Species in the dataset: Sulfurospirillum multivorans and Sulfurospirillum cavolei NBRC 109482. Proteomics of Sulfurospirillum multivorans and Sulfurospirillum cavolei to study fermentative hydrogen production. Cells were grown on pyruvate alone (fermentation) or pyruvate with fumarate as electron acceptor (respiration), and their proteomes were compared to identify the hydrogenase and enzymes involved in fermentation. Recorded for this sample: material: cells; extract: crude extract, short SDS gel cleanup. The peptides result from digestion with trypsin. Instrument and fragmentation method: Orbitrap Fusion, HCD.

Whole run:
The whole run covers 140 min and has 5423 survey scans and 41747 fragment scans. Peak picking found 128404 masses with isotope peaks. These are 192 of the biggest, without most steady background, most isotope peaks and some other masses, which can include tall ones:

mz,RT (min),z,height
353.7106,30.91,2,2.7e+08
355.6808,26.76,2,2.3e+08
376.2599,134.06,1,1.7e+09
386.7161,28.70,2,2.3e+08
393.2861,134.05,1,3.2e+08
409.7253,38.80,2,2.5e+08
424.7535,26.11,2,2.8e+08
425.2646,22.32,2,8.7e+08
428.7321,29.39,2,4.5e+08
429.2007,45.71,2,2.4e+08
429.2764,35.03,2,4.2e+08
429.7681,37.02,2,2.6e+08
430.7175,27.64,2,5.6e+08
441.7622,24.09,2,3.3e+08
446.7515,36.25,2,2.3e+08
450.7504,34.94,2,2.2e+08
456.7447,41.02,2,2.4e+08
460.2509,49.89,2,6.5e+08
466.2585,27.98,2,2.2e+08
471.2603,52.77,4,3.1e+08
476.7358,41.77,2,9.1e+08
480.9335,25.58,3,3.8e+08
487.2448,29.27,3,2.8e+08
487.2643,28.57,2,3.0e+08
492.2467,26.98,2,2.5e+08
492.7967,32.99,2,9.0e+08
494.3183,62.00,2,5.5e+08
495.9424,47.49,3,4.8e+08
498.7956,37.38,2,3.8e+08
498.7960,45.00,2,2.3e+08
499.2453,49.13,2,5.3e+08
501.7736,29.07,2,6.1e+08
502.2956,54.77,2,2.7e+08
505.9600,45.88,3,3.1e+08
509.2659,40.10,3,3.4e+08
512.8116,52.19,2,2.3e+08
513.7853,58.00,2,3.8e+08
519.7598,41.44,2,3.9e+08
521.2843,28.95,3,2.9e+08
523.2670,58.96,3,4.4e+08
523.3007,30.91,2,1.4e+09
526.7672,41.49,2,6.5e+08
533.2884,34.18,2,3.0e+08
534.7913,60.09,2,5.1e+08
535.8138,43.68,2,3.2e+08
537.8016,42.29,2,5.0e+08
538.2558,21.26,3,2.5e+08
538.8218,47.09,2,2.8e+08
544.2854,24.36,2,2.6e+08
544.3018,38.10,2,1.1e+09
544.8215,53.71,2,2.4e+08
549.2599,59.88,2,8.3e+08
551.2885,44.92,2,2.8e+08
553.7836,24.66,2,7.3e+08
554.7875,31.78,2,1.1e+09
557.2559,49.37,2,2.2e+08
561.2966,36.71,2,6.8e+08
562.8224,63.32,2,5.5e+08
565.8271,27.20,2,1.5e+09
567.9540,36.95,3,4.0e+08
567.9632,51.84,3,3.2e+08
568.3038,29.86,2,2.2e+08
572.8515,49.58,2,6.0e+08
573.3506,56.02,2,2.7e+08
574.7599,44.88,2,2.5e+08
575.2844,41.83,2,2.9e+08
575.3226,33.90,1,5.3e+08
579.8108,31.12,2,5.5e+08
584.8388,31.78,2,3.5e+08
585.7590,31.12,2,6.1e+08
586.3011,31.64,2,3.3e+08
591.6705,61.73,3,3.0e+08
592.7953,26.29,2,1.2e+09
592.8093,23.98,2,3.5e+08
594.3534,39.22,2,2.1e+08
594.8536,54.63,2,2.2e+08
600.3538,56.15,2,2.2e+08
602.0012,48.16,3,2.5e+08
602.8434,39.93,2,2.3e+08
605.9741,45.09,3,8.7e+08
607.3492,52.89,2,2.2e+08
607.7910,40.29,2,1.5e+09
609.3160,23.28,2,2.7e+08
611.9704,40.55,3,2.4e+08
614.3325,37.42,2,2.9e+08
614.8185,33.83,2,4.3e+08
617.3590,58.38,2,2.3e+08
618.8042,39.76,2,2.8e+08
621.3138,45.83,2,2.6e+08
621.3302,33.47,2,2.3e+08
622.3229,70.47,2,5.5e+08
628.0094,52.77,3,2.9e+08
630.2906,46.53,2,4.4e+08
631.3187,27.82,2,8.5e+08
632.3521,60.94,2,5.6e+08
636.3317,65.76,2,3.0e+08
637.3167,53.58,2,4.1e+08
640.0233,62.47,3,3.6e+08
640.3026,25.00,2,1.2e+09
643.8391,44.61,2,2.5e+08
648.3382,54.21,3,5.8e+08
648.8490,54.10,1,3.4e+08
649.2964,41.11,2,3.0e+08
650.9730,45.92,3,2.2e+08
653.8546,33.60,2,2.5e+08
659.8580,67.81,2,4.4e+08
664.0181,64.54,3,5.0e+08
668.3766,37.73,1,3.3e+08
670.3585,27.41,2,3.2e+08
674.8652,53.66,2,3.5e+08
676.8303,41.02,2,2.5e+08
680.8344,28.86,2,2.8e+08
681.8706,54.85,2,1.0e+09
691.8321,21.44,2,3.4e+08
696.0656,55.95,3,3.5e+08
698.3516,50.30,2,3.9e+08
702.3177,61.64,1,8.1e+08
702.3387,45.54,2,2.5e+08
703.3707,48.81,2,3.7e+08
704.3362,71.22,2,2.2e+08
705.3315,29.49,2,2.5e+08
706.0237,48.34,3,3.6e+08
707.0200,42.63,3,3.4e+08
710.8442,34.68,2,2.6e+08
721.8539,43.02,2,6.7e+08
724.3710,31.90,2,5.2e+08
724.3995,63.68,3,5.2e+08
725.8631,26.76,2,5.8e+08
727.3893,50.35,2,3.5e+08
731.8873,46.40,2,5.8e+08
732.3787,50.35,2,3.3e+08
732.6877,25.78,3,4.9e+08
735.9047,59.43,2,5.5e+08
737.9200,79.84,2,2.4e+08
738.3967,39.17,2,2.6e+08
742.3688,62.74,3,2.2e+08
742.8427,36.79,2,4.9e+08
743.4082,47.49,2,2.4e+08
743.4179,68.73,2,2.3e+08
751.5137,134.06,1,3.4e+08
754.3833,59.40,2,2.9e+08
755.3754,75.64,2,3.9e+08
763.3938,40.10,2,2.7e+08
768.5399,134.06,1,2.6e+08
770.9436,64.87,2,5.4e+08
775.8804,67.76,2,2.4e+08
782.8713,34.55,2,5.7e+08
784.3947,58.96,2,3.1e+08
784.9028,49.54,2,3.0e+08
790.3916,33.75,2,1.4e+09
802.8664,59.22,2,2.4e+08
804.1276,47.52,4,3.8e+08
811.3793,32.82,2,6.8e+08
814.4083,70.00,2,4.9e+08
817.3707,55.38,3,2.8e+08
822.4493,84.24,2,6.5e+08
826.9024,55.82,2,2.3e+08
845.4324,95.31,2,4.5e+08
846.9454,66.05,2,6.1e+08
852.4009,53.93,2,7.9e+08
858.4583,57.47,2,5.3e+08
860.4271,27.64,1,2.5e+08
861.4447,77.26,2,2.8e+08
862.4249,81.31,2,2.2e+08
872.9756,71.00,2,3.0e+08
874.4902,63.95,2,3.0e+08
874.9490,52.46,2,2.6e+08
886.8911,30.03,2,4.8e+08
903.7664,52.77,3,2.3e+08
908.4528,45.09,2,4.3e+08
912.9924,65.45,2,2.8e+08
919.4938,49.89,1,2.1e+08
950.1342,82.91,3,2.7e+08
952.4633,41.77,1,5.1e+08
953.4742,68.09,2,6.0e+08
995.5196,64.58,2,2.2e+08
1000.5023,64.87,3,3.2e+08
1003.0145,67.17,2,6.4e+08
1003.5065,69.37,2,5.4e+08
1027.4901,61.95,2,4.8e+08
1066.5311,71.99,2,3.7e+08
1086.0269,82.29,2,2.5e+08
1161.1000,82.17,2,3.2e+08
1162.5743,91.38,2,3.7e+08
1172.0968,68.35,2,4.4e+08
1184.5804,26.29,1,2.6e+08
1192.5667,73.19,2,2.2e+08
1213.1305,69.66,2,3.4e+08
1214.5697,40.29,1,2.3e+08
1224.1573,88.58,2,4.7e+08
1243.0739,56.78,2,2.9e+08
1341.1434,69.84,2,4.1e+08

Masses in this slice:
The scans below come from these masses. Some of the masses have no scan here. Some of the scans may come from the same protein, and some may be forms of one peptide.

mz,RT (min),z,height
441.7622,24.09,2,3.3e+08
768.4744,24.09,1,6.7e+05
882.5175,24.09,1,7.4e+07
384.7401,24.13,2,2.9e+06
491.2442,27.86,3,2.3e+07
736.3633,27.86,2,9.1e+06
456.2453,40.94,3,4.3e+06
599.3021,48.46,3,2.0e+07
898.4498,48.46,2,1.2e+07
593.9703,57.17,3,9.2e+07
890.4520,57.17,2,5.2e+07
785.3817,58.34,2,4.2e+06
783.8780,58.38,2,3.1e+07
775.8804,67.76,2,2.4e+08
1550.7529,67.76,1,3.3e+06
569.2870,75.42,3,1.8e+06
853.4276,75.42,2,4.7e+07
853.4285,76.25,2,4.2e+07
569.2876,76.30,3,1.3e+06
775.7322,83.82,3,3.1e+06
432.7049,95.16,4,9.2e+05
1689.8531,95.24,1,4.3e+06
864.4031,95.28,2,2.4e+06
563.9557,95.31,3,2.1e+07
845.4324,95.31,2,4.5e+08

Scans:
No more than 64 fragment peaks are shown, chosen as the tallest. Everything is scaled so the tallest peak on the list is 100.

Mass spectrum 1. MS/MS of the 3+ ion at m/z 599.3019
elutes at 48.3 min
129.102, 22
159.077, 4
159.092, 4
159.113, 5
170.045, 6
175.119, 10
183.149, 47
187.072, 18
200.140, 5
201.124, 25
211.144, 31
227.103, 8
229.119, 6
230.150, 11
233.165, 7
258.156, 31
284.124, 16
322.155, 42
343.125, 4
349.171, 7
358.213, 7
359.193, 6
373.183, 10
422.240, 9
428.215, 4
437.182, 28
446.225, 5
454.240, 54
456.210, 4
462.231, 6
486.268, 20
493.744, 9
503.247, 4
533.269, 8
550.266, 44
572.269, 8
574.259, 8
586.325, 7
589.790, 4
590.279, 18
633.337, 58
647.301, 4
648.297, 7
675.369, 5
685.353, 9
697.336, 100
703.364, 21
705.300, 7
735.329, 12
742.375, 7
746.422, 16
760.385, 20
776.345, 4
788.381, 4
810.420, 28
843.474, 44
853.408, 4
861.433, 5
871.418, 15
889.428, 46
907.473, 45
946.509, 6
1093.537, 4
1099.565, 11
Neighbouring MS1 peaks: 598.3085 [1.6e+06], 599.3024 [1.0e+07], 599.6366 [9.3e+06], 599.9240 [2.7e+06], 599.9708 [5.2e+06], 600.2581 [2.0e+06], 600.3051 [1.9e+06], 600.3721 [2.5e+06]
Candidates, best first:
  TKESGSIGEPLFLDM[+15.9949]R	0.99
Assignments:
ion	m/z
int(GE-CO)	159.077
y1	175.119
int(PL-CO)	183.149
int(GE)	187.072
int(SI)	201.124
int(PL)	211.144
int(EP)	227.103
int(LD)	229.119
b2	230.150
y2-CH4SO	258.156
int(GEP)	284.124
y2	322.155
y5++	349.171
int(PLF)	358.213
b3	359.193
y3-CH4SO	373.183
y7-CH4SO++	422.240
b4-H2O	428.215
y3	437.182
b4	446.225
y7++	454.240
y4-CH4SO	486.268
b10++	493.744
b5	503.247
y4	550.266
b6-H2O	572.269
int(PLFLD)	586.325
b6	590.279
y5-CH4SO	633.337
a7	675.369
b7-H2O	685.353
y5	697.336
b7	703.364
b8-H2O	742.375
y6-CH4SO	746.422
b8	760.385
y6	810.420
y7-CH4SO	843.474
a9	861.433
b9-H2O	871.418
b9	889.428
y7	907.473
y9	1093.537
b11	1099.565
Probably co-isolated: LKVEQAFELSDASAER/3 at m/z 598.31, with y4 462.231, y5 533.269, y6 648.297, y7 735.329

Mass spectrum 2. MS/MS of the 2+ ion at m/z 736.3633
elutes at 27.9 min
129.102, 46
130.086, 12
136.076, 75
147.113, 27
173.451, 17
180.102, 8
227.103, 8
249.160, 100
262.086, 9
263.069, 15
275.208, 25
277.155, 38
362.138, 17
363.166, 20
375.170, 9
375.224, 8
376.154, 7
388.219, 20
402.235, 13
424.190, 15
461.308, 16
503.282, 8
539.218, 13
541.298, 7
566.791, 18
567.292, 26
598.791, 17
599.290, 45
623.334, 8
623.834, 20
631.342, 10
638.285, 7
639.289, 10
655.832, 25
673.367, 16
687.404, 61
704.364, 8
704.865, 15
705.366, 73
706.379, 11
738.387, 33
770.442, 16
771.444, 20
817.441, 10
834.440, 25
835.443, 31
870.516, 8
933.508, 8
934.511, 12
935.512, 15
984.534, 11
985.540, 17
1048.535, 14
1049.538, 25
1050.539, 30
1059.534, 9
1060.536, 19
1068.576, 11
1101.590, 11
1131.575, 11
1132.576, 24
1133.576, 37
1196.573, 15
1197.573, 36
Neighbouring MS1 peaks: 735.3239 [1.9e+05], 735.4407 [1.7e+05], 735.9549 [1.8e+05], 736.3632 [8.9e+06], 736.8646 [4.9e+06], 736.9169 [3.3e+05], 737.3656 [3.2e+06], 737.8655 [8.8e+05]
Candidates, best first:
  YLM[+15.9949]DVM[+15.9949]PESVKK	0.99
Assignments:
ion	m/z
y1-H2O	129.102
y1-NH3	130.086
Y immonium	136.076
y1	147.113
a2	249.160
y2	275.208
b2	277.155
int(M[+15.9949]DV)	362.138
int(LM[+15.9949]D)	376.154
b3	424.190
y4	461.308
b4	539.218
int(PESVK)	541.298
b5	638.285
y6	687.404
prec-CH4SO++	704.364
y7-CH4SO	770.442
y7	834.440
y8	933.508
y9-CH4SO	984.534
y9	1048.535
y10-CH4SO	1131.575

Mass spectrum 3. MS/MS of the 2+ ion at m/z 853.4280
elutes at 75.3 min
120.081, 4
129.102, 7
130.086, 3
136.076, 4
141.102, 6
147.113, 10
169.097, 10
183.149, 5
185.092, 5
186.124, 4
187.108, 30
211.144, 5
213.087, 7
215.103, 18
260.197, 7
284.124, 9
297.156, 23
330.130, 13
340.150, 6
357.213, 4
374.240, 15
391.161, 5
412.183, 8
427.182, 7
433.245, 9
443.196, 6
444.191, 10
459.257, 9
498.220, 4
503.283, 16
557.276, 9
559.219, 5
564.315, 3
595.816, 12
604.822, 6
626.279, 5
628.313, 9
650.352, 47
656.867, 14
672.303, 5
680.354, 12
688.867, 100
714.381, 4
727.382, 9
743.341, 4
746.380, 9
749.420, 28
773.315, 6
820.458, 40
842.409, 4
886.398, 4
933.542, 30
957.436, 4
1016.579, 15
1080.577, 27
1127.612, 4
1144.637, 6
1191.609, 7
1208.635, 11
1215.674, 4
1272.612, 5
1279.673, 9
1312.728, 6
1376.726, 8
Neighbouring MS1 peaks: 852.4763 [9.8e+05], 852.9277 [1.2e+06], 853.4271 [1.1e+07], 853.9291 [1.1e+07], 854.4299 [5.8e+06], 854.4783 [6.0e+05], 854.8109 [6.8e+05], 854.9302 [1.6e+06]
Candidates, best first:
  DVDPAQM[+15.9949]LAVFENLK	0.99
Assignments:
ion	m/z
F immonium	120.081
y1-H2O	129.102
y1-NH3	130.086
int(PA-CO)	141.102
y1	147.113
int(PA)	169.097
int(DP-CO)	185.092
a2	187.108
int(DP)	213.087
b2	215.103
y2	260.197
int(DPA)	284.124
int(PAQ)	297.156
b3	330.130
y3-NH3	357.213
y3	374.240
int(FEN)	391.161
int(DPAQ)	412.183
b4	427.182
int(PAQM[+15.9949])	444.191
b5	498.220
y4	503.283
int(PAQM[+15.9949]L)	557.276
y10-H2O++	595.816
y10++	604.822
b6	626.279
int(PAQM[+15.9949]LA)	628.313
y5	650.352
y12-CH4SO++	656.867
y12-NH3++	680.354
y12++	688.867
y13-CH4SO++	714.381
y13++	746.380
y6	749.420
b7	773.315
y7	820.458
b8	886.398
y8	933.542
b9	957.436
y9-CH4SO	1016.579
y9	1080.577
y10-CH4SO	1144.637
y10-NH3	1191.609
y10	1208.635
y11-CH4SO	1215.674
y11	1279.673
y12-CH4SO	1312.728
y12	1376.726

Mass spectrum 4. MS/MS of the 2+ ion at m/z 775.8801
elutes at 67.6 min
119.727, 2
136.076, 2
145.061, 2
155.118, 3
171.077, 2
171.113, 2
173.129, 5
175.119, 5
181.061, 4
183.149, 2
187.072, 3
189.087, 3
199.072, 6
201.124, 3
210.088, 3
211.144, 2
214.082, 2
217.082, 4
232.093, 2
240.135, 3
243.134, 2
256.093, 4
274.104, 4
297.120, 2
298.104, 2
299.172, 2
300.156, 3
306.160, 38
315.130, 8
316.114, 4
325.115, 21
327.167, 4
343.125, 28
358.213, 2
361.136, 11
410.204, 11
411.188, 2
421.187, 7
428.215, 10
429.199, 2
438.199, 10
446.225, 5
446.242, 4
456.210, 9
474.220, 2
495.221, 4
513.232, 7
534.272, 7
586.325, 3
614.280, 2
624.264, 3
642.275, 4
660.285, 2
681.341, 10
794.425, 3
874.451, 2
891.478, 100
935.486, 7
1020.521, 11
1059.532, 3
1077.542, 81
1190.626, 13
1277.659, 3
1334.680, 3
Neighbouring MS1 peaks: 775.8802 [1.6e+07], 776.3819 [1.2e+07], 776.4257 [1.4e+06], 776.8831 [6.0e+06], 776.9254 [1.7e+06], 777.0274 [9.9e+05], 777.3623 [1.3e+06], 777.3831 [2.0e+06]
Candidates, best first:
  ESGSIGEPLFLDMR	0.99
Assignments:
ion	m/z
int(SG)	145.061
int(IG)	171.113
int(SI-CO)	173.129
y1	175.119
int(PL-CO)	183.149
int(GE)	187.072
a2	189.087
b2-H2O	199.072
int(SI)	201.124
int(PL)	211.144
int(SGS-H2O)	214.082
b2	217.082
int(SGS)	232.093
b3-H2O	256.093
b3	274.104
int(IGE)	300.156
y2	306.160
b4-H2O	343.125
int(PLF)	358.213
b4	361.136
y3	421.187
a5	446.225
y7++	446.242
b5-H2O	456.210
b5	474.220
b6-H2O	513.232
y4	534.272
int(PLFLD)	586.325
b7-H2O	642.275
b7	660.285
y5	681.341
y6	794.425
y7-NH3	874.451
y7	891.478
y8	1020.521
y9-H2O	1059.532
y9	1077.542
y10	1190.626
y11	1277.659
y12	1334.680

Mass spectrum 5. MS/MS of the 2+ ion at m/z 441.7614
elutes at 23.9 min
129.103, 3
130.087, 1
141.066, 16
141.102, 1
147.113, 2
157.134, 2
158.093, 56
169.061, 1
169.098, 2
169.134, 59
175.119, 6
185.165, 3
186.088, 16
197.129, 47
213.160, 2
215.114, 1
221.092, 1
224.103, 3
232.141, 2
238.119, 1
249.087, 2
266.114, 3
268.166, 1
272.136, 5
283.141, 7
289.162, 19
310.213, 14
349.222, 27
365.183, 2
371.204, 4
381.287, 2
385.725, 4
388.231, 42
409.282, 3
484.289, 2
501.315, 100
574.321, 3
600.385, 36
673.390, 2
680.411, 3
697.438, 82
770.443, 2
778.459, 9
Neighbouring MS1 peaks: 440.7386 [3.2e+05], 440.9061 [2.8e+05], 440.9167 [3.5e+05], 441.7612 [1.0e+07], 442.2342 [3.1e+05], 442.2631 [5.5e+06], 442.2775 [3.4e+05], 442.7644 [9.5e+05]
Candidates, best first:
  NAPVIVGGR	0.99
Assignments:
ion	m/z
int(AP-CO)	141.102
a2	158.093
b2-NH3	169.061
int(AP)	169.098
int(PV-CO)	169.134
y1	175.119
int(VI-CO)	185.165
b2	186.088
int(PV)	197.129
int(VI)	213.160
y2-NH3	215.114
y2	232.141
b3-NH3	266.114
int(APV)	268.166
y3-NH3	272.136
b3	283.141
y3	289.162
int(PVI)	310.213
y7++	349.222
b4-NH3	365.183
y4-NH3	371.204
y4	388.231
int(PVIV)	409.282
y5-NH3	484.289
y5	501.315
y6	600.385
y7-NH3	680.411
y7	697.438

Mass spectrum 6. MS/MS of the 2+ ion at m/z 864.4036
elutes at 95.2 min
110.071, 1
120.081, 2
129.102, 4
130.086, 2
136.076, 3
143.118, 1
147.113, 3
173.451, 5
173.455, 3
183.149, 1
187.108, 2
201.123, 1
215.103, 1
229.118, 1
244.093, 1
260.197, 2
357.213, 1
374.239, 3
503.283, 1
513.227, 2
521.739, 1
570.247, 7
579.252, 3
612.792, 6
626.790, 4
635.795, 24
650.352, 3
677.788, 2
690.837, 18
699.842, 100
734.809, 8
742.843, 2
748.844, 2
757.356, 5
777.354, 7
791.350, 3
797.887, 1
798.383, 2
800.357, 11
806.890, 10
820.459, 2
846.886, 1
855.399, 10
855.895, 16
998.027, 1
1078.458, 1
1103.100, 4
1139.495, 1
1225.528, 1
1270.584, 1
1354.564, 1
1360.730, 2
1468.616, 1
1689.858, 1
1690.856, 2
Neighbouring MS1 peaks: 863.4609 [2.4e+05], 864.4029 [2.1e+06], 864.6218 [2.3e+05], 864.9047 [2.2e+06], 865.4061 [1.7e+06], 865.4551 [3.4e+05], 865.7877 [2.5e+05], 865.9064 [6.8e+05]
Candidates, best first: unassigned

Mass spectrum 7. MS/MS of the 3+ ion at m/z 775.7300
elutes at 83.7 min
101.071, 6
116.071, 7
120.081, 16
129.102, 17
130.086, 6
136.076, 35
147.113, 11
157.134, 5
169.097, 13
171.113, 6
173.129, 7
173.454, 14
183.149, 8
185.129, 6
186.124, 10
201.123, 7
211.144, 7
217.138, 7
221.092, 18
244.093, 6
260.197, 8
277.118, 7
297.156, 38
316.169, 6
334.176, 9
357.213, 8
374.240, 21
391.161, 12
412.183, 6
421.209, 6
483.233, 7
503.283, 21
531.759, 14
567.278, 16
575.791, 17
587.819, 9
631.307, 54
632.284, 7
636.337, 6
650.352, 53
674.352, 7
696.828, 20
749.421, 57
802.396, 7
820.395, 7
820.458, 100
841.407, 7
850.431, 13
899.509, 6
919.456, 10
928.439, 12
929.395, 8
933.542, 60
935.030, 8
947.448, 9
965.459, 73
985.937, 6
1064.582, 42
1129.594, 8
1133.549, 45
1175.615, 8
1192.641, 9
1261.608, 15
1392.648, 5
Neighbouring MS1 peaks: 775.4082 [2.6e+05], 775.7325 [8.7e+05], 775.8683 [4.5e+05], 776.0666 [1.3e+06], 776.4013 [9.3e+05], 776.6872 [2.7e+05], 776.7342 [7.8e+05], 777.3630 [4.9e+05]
Compared with scan 3, the neutral mass is about 619.33 Da heavier. The peaks in common include that scan's y1, y2, y3, y4, y5, y6, y7 and y8. Moved by the same mass: that scan's b7 to 1392.648 (b13 here).
Candidates, best first:
  YGLSSKDVDPAQMLAVFENLK	0.99
Assignments:
ion	m/z
Q immonium	101.071
F immonium	120.081
y1-H2O	129.102
y1-NH3	130.086
Y immonium	136.076
y1	147.113
int(LA-CO)	157.134
int(PA)	169.097
int(GL)	171.113
int(LS-CO)	173.129
int(LA)	185.129
int(LS)	201.123
b2	221.092
int(EN)	244.093
y2	260.197
int(FE)	277.118
int(PAQ)	297.156
b3-H2O	316.169
b3	334.176
y3-NH3	357.213
y3	374.240
int(FEN)	391.161
int(DPAQ)	412.183
b4	421.209
b9++	483.233
y4	503.283
b10++	531.759
b11++	567.278
y10-H2O++	587.819
b12++	631.307
b6	636.337
y5	650.352
b13++	696.828
y6	749.421
y7	820.458
b8	850.431
y8	933.542
b9-H2O	947.448
b9	965.459
y9	1064.582
b11	1133.549
y10-NH3	1175.615
y10	1192.641
b12	1261.608
b13	1392.648

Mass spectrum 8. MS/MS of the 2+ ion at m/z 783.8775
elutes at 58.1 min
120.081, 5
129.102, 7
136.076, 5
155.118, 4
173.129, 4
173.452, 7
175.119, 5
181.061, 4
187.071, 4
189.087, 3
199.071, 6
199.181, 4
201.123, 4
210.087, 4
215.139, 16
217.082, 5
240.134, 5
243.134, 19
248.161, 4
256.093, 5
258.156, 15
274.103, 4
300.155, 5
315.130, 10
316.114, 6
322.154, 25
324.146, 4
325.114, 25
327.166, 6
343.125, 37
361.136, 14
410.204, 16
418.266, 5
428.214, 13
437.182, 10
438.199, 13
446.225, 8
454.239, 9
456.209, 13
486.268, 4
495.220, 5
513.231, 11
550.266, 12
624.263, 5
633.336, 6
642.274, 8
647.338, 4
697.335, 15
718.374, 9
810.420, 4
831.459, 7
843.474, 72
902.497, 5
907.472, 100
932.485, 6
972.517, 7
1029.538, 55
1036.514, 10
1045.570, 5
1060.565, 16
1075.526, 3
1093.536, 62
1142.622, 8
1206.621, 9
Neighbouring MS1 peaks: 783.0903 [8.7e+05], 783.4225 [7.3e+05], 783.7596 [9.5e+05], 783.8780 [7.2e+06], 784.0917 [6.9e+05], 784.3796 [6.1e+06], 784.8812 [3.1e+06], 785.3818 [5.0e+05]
Against scan 4, the neutral mass is about 15.99 Da heavier. Recurring here: that scan's b2, b3, b4 and y1. Moved by the same mass: that scan's y2 to 322.154, y3 to 437.182, y4 to 550.266, y5 to 697.335, y6 to 810.420.
Candidates, best first:
  ESGSIGEPLFLDM[+15.9949]R	0.99
Assignments:
ion	m/z
F immonium	120.081
int(SI-CO)	173.129
y1	175.119
int(GE)	187.071
a2	189.087
b2-H2O	199.071
int(SI)	201.123
b2	217.082
b3-H2O	256.093
y2-CH4SO	258.156
b3	274.103
int(IGE)	300.155
y2	322.154
b4-H2O	343.125
b4	361.136
y3	437.182
y7++	454.239
b5-H2O	456.209
y4-CH4SO	486.268
b6-H2O	513.231
y4	550.266
y5-CH4SO	633.336
b7-H2O	642.274
y5	697.335
y6	810.420
y7-CH4SO	843.474
y7	907.472
y8-CH4SO	972.517
y9-CH4SO	1029.538
y8	1036.514
y9-H2O	1075.526
y9	1093.536
y10-CH4SO	1142.622
y10	1206.621

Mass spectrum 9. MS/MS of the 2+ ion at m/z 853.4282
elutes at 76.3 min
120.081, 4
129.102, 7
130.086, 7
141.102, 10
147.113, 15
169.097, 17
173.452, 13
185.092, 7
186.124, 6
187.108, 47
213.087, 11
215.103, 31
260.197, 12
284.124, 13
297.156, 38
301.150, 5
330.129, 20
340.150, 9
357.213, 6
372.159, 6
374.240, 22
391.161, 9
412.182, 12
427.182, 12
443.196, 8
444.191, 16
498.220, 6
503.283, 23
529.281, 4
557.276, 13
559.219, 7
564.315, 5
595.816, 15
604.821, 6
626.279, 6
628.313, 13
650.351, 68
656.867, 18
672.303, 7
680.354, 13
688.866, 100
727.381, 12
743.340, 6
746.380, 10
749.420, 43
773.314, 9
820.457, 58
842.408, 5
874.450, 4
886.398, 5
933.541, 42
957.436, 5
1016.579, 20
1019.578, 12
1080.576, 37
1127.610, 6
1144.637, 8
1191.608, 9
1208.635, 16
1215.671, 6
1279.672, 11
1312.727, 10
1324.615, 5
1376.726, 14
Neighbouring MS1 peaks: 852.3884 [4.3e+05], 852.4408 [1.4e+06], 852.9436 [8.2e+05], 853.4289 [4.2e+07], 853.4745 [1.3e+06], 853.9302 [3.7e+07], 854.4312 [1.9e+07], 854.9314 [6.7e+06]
Same precursor as scan 3. Shared peaks include that scan's y8, y9, y10, y10++, y11, y12, y12++ and y13++.
Candidates, best first:
  DVDPAQM[+15.9949]LAVFENLK	0.99
Assignments:
ion	m/z
F immonium	120.081
y1-H2O	129.102
y1-NH3	130.086
int(PA-CO)	141.102
y1	147.113
int(PA)	169.097
int(DP-CO)	185.092
a2	187.108
int(DP)	213.087
b2	215.103
y2	260.197
int(DPA)	284.124
int(PAQ)	297.156
b3	330.129
y3-NH3	357.213
y3	374.240
int(FEN)	391.161
int(DPAQ)	412.182
b4	427.182
int(PAQM[+15.9949])	444.191
b5	498.220
y4	503.283
int(PAQM[+15.9949]L)	557.276
y10-H2O++	595.816
y10++	604.821
b6	626.279
int(PAQM[+15.9949]LA)	628.313
y5	650.351
y12-CH4SO++	656.867
y12-NH3++	680.354
y12++	688.866
y13++	746.380
y6	749.420
b7	773.314
y7	820.457
b8	886.398
y8	933.541
b9	957.436
y9-CH4SO	1016.579
y9	1080.576
y10-CH4SO	1144.637
y10-NH3	1191.608
y10	1208.635
y11-CH4SO	1215.671
y11	1279.672
y12-CH4SO	1312.727
y12	1376.726

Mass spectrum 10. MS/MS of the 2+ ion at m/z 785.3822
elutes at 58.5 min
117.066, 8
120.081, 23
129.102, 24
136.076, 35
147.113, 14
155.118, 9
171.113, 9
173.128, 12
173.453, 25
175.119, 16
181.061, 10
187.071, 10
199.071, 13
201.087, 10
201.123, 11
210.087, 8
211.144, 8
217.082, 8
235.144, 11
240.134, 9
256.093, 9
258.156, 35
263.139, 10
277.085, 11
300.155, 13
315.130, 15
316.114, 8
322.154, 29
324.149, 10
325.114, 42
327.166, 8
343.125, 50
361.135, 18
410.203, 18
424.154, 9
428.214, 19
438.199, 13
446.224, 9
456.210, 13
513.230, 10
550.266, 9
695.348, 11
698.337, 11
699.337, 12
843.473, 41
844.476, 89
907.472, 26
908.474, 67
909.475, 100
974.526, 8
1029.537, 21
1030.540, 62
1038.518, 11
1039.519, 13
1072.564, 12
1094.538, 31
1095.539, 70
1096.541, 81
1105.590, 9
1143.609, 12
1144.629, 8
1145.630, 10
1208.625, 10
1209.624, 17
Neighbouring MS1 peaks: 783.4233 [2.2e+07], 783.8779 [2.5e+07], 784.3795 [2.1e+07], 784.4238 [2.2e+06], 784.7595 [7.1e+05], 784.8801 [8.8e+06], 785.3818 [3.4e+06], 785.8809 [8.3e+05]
Candidates, best first:
  ESGSIGEPLFLDM[+15.9949]R with an M+3 precursor	0.90
Assignments:
ion	m/z
F immonium	120.081
y1	175.119
b2-H2O	199.071
b2	217.082
b3-H2O	256.093
y2-CH4SO	258.156
y2	322.154
b4-H2O	343.125
b4	361.135
b5-H2O	456.210
b6-H2O	513.230
y4	550.266
y7-CH4SO	843.473
y7-CH4SO M+1	844.476
y7	907.472
y7 M+1	908.474
y7 M+2	909.475
y9-CH4SO	1029.537
y9-CH4SO M+1	1030.540

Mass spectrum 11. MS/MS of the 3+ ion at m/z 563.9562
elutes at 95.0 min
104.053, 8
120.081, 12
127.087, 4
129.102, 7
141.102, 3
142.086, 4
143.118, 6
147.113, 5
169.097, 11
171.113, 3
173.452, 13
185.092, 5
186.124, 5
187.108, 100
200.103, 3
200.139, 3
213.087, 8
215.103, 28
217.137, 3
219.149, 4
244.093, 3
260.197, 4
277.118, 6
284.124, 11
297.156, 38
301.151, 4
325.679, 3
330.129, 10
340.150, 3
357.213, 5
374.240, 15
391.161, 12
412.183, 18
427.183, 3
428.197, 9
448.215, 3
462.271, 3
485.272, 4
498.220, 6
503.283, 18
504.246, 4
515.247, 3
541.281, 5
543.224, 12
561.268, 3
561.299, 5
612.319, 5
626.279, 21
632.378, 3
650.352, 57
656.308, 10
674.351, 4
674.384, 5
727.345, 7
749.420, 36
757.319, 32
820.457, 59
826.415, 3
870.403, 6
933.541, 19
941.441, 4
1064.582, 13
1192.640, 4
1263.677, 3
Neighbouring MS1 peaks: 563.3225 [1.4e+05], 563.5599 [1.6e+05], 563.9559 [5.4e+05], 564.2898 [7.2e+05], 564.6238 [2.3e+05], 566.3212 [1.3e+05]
Compared with scan 3, the neutral mass is about 15.99 Da lighter. The peaks in common include that scan's y1, y2, y3, y4, y5, y6, y7 and y8. Shifted by that mass: that scan's b7 to 757.319, b8 to 870.403, b9 to 941.441, y9 to 1064.582, y10 to 1192.640.
Candidates, best first:
  DVDPAQMLAVFENLK	0.99
Assignments:
ion	m/z
M immonium	104.053
F immonium	120.081
y1-H2O	129.102
int(PA-CO)	141.102
int(AV-CO)	143.118
y1	147.113
int(PA)	169.097
int(AV)	171.113
int(DP-CO)	185.092
a2	187.108
int(AQ)	200.103
int(DP)	213.087
b2	215.103
int(EN)	244.093
y2	260.197
int(FE)	277.118
int(DPA)	284.124
int(PAQ)	297.156
y5++	325.679
b3	330.129
y3-NH3	357.213
y3	374.240
int(FEN)	391.161
int(DPAQ)	412.183
b4	427.183
int(PAQM)	428.197
y4-H2O	485.272
b5	498.220
y4	503.283
int(FENL)	504.246
int(PAQML)	541.281
int(PAQMLA)	612.319
b6	626.279
y5	650.352
y6	749.420
b7	757.319
y7	820.457
b8	870.403
y8	933.541
b9	941.441
y9	1064.582
y10	1192.640
y11	1263.677

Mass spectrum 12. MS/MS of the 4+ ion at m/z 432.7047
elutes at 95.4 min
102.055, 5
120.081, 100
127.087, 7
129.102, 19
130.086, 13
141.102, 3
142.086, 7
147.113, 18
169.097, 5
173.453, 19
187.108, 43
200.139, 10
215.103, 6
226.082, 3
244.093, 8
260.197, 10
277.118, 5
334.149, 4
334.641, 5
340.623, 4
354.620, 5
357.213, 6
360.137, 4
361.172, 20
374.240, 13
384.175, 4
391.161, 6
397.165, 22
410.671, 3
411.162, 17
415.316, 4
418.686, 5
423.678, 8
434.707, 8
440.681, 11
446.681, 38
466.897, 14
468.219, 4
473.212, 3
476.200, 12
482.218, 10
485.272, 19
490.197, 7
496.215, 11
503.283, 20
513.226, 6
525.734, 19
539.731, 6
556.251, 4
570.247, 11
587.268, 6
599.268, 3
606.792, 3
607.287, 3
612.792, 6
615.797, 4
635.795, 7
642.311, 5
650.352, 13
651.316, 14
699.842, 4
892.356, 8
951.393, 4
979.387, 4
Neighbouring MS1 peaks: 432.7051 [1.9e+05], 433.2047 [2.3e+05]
Candidates, best first: unknown

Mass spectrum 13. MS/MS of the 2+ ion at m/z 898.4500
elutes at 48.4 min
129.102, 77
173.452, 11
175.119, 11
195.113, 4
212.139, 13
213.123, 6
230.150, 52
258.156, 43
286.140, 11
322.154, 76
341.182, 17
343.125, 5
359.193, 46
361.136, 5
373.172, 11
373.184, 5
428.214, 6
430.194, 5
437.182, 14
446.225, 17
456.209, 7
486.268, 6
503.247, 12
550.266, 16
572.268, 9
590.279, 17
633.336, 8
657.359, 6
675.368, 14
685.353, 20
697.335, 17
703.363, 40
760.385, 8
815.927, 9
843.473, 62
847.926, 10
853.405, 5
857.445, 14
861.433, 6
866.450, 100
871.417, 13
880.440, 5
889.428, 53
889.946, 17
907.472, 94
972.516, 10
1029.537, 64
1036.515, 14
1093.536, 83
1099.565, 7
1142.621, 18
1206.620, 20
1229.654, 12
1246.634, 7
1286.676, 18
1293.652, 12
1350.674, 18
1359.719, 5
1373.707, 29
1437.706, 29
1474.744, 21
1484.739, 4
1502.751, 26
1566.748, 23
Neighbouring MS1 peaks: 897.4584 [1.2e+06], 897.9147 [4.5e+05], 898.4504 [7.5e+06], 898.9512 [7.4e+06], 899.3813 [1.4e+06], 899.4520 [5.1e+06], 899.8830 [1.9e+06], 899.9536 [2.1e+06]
The same neutral mass as scan 1, in a different charge state and at about the same time. Recurring here: that scan's b11, y1, y2, y3, y4, y5, y7 and y9.
Candidates, best first:
  TKESGSIGEPLFLDM[+15.9949]R	0.99
Assignments:
ion	m/z
y1	175.119
b2-H2O	212.139
b2-NH3	213.123
b2	230.150
y2-CH4SO	258.156
y2	322.154
b3-H2O	341.182
b3	359.193
int(ESGS)	361.136
y3-CH4SO	373.184
b4-H2O	428.214
y3	437.182
b4	446.225
y4-CH4SO	486.268
b5	503.247
y4	550.266
b6-H2O	572.268
b6	590.279
y5-CH4SO	633.336
a7	675.368
b7-H2O	685.353
y5	697.335
b7	703.363
b8	760.385
y15-CH4SO++	815.927
y7-CH4SO	843.473
y15++	847.926
a9	861.433
prec-CH4SO++	866.450
b9-H2O	871.417
b9	889.428
y7	907.472
y8-CH4SO	972.516
y9-CH4SO	1029.537
y8	1036.515
y9	1093.536
b11	1099.565
y10-CH4SO	1142.621
y10	1206.620
y11-CH4SO	1229.654
b12	1246.634
y12-CH4SO	1286.676
y11	1293.652
y12	1350.674
b13	1359.719
y13-CH4SO	1373.707
y13	1437.706
b14	1474.744
y14-CH4SO	1502.751
y14	1566.748

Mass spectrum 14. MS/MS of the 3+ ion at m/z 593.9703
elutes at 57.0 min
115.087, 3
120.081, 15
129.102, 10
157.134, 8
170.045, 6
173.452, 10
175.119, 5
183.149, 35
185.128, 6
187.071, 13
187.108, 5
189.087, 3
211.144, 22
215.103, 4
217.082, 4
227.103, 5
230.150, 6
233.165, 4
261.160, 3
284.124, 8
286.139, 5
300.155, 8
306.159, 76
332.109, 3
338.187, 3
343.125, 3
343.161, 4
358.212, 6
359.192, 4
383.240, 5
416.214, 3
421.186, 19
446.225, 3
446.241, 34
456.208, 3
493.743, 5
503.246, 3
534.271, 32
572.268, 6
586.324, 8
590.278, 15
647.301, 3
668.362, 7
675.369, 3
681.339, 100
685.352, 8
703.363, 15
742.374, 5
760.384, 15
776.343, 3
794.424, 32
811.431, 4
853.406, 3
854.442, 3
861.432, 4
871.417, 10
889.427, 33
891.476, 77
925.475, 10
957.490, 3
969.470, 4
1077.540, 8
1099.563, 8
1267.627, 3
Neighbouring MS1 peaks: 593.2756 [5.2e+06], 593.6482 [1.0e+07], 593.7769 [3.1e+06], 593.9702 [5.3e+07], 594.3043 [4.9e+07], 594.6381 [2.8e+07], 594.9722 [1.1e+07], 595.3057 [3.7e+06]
Relative to scan 1, the neutral mass is about 15.99 Da lighter. Recurring here: that scan's b5, b6, b7, b8, b9, b10++, b11 and y1. Moved by the same mass: that scan's y2 to 306.159, y3 to 421.186, y4 to 534.271, y5 to 681.339, y6 to 794.424.
Candidates, best first:
  TKESGSIGEPLFLDMR	0.99
Assignments:
ion	m/z
F immonium	120.081
y1	175.119
int(PL-CO)	183.149
int(GE)	187.071
int(ES-CO)	189.087
int(PL)	211.144
b4-NH3++	215.103
int(ES)	217.082
int(EP)	227.103
b2	230.150
int(LF-CO)	233.165
int(LF)	261.160
int(GEP)	284.124
y2	306.159
int(PLF)	358.212
b3	359.192
y3	421.186
b4	446.225
y7++	446.241
b10++	493.743
b5	503.246
y4	534.271
b6-H2O	572.268
int(PLFLD)	586.324
b6	590.278
a7	675.369
y5	681.339
b7-H2O	685.352
b7	703.363
b8-H2O	742.374
b8	760.384
y6	794.424
a9	861.432
b9-H2O	871.417
b9	889.427
y7	891.476
y9	1077.540
b11	1099.563
Probably co-isolated: IADVLDNINDEALHVK/3 at m/z 593.65, with b2 185.128, b3 300.155, y3 383.240, y7 811.431, y8 925.475, y11 1267.627

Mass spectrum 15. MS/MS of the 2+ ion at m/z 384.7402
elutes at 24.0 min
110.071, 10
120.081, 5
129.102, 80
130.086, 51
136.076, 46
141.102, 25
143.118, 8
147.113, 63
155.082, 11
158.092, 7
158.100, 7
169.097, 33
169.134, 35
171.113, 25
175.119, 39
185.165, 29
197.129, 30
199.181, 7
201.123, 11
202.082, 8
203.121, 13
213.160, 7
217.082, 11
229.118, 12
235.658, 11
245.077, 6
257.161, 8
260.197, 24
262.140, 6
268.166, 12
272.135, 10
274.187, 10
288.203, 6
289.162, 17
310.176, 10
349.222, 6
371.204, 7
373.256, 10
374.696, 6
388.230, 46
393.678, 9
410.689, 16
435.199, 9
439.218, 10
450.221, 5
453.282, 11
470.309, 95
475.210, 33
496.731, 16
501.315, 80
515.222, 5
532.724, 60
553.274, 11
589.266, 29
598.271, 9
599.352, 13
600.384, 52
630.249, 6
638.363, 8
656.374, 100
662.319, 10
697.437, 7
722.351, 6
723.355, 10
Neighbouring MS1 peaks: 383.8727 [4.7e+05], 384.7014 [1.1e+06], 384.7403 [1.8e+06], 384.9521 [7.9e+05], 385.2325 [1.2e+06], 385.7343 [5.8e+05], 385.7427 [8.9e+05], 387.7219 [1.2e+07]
Against scan 5, the neutral mass is about 114.04 Da lighter. Recurring here: that scan's y1, y3, y4, y5, y6, y7 and y7++. Shifted by that mass: scan 5's b3 to 169.097 (b2 here).
Candidates, best first:
  APVIVGGR	0.99
Assignments:
ion	m/z
a2	141.102
y1-NH3	158.092
b2	169.097
y1	175.119
b3	268.166
y3-NH3	272.135
y3	289.162
y7++	349.222
y4-NH3	371.204
y4	388.230
y5	501.315
y6	600.384
y7	697.437

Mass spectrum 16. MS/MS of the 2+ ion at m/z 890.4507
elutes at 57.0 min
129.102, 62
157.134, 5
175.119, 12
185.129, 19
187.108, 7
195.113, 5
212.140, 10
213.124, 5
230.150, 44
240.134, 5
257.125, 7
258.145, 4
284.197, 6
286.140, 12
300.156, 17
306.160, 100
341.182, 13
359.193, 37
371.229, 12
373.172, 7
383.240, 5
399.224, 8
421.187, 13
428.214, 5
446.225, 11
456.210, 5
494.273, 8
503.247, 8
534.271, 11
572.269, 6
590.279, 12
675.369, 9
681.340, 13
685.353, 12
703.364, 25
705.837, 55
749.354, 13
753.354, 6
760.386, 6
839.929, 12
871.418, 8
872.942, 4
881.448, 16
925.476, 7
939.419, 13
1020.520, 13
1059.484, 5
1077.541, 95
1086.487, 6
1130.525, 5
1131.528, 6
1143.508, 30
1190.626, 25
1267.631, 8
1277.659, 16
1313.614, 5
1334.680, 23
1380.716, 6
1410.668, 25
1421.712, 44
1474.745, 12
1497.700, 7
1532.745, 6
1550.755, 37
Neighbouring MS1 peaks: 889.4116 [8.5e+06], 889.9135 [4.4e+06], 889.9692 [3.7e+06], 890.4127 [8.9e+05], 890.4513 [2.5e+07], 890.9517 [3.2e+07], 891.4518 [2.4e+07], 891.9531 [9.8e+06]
The same neutral mass as scan 14, at another charge and at about the same time. Recurring here: scan 14's b7, b8, y1, y2, y3, y4, y5 and y9.
Candidates, best first:
  TKESGSIGEPLFLDMR	0.99
Assignments:
ion	m/z
y1	175.119
b2-H2O	212.140
b2-NH3	213.124
b2	230.150
int(KE-H2O)	240.134
int(KE)	258.145
y2	306.160
b3-H2O	341.182
b3	359.193
y3	421.187
b4-H2O	428.214
b4	446.225
b5	503.247
y4	534.271
b6-H2O	572.269
b6	590.279
a7	675.369
y5	681.340
b7-H2O	685.353
b7	703.364
b8	760.386
y15++	839.929
b9-H2O	871.418
prec-H2O++	881.448
y8	1020.520
y9	1077.541
y10	1190.626
y11	1277.659
y12	1334.680
y13	1421.712
b14	1474.745
y14-H2O	1532.745
y14	1550.755
Probably co-isolated: IADVLDNINDEALHVK/2 at m/z 889.97, with b2 185.129, b3 300.156, y3 383.240, b4 399.224, y8 925.476, y11 1267.631, y12 1380.716

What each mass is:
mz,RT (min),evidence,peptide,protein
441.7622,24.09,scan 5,NAPVIVGGR,por
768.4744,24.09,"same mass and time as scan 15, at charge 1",APVIVGGR,por
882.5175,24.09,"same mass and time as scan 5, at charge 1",NAPVIVGGR,por
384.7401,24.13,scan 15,APVIVGGR,por
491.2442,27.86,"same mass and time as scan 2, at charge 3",YLM[+15.9949]DVM[+15.9949]PESVKK,por
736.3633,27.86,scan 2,YLM[+15.9949]DVM[+15.9949]PESVKK,por
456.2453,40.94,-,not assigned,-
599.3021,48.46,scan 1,TKESGSIGEPLFLDM[+15.9949]R,por
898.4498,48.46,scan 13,TKESGSIGEPLFLDM[+15.9949]R,por
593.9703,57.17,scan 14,TKESGSIGEPLFLDMR,por
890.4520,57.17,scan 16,TKESGSIGEPLFLDMR,por
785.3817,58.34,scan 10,ESGSIGEPLFLDM[+15.9949]R with an M+3 precursor,por
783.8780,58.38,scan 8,ESGSIGEPLFLDM[+15.9949]R,por
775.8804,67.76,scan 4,ESGSIGEPLFLDMR,por
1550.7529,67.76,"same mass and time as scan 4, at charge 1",ESGSIGEPLFLDMR,por
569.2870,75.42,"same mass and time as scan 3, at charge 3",DVDPAQM[+15.9949]LAVFENLK,por
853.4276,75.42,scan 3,DVDPAQM[+15.9949]LAVFENLK,por
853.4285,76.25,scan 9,DVDPAQM[+15.9949]LAVFENLK,por
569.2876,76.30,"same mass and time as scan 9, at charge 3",DVDPAQM[+15.9949]LAVFENLK,por
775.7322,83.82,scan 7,YGLSSKDVDPAQMLAVFENLK,por
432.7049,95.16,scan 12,not assigned,-
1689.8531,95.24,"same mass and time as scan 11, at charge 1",DVDPAQMLAVFENLK,por
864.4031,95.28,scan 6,not assigned,-
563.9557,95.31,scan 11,DVDPAQMLAVFENLK,por
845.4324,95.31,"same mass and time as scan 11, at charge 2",DVDPAQMLAVFENLK,por

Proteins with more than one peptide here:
- Scans 1, 2, 3, 4, 5, 7, 8, 9, 10, 11, 13, 14, 15 and 16: 7 peptides of Pyruvate-ferredoxin/flavodoxin oxidoreductase (por, A0AA86AQI5). These scans cover residues 312-323, 330-345 and 353-382 of its 1187 residues.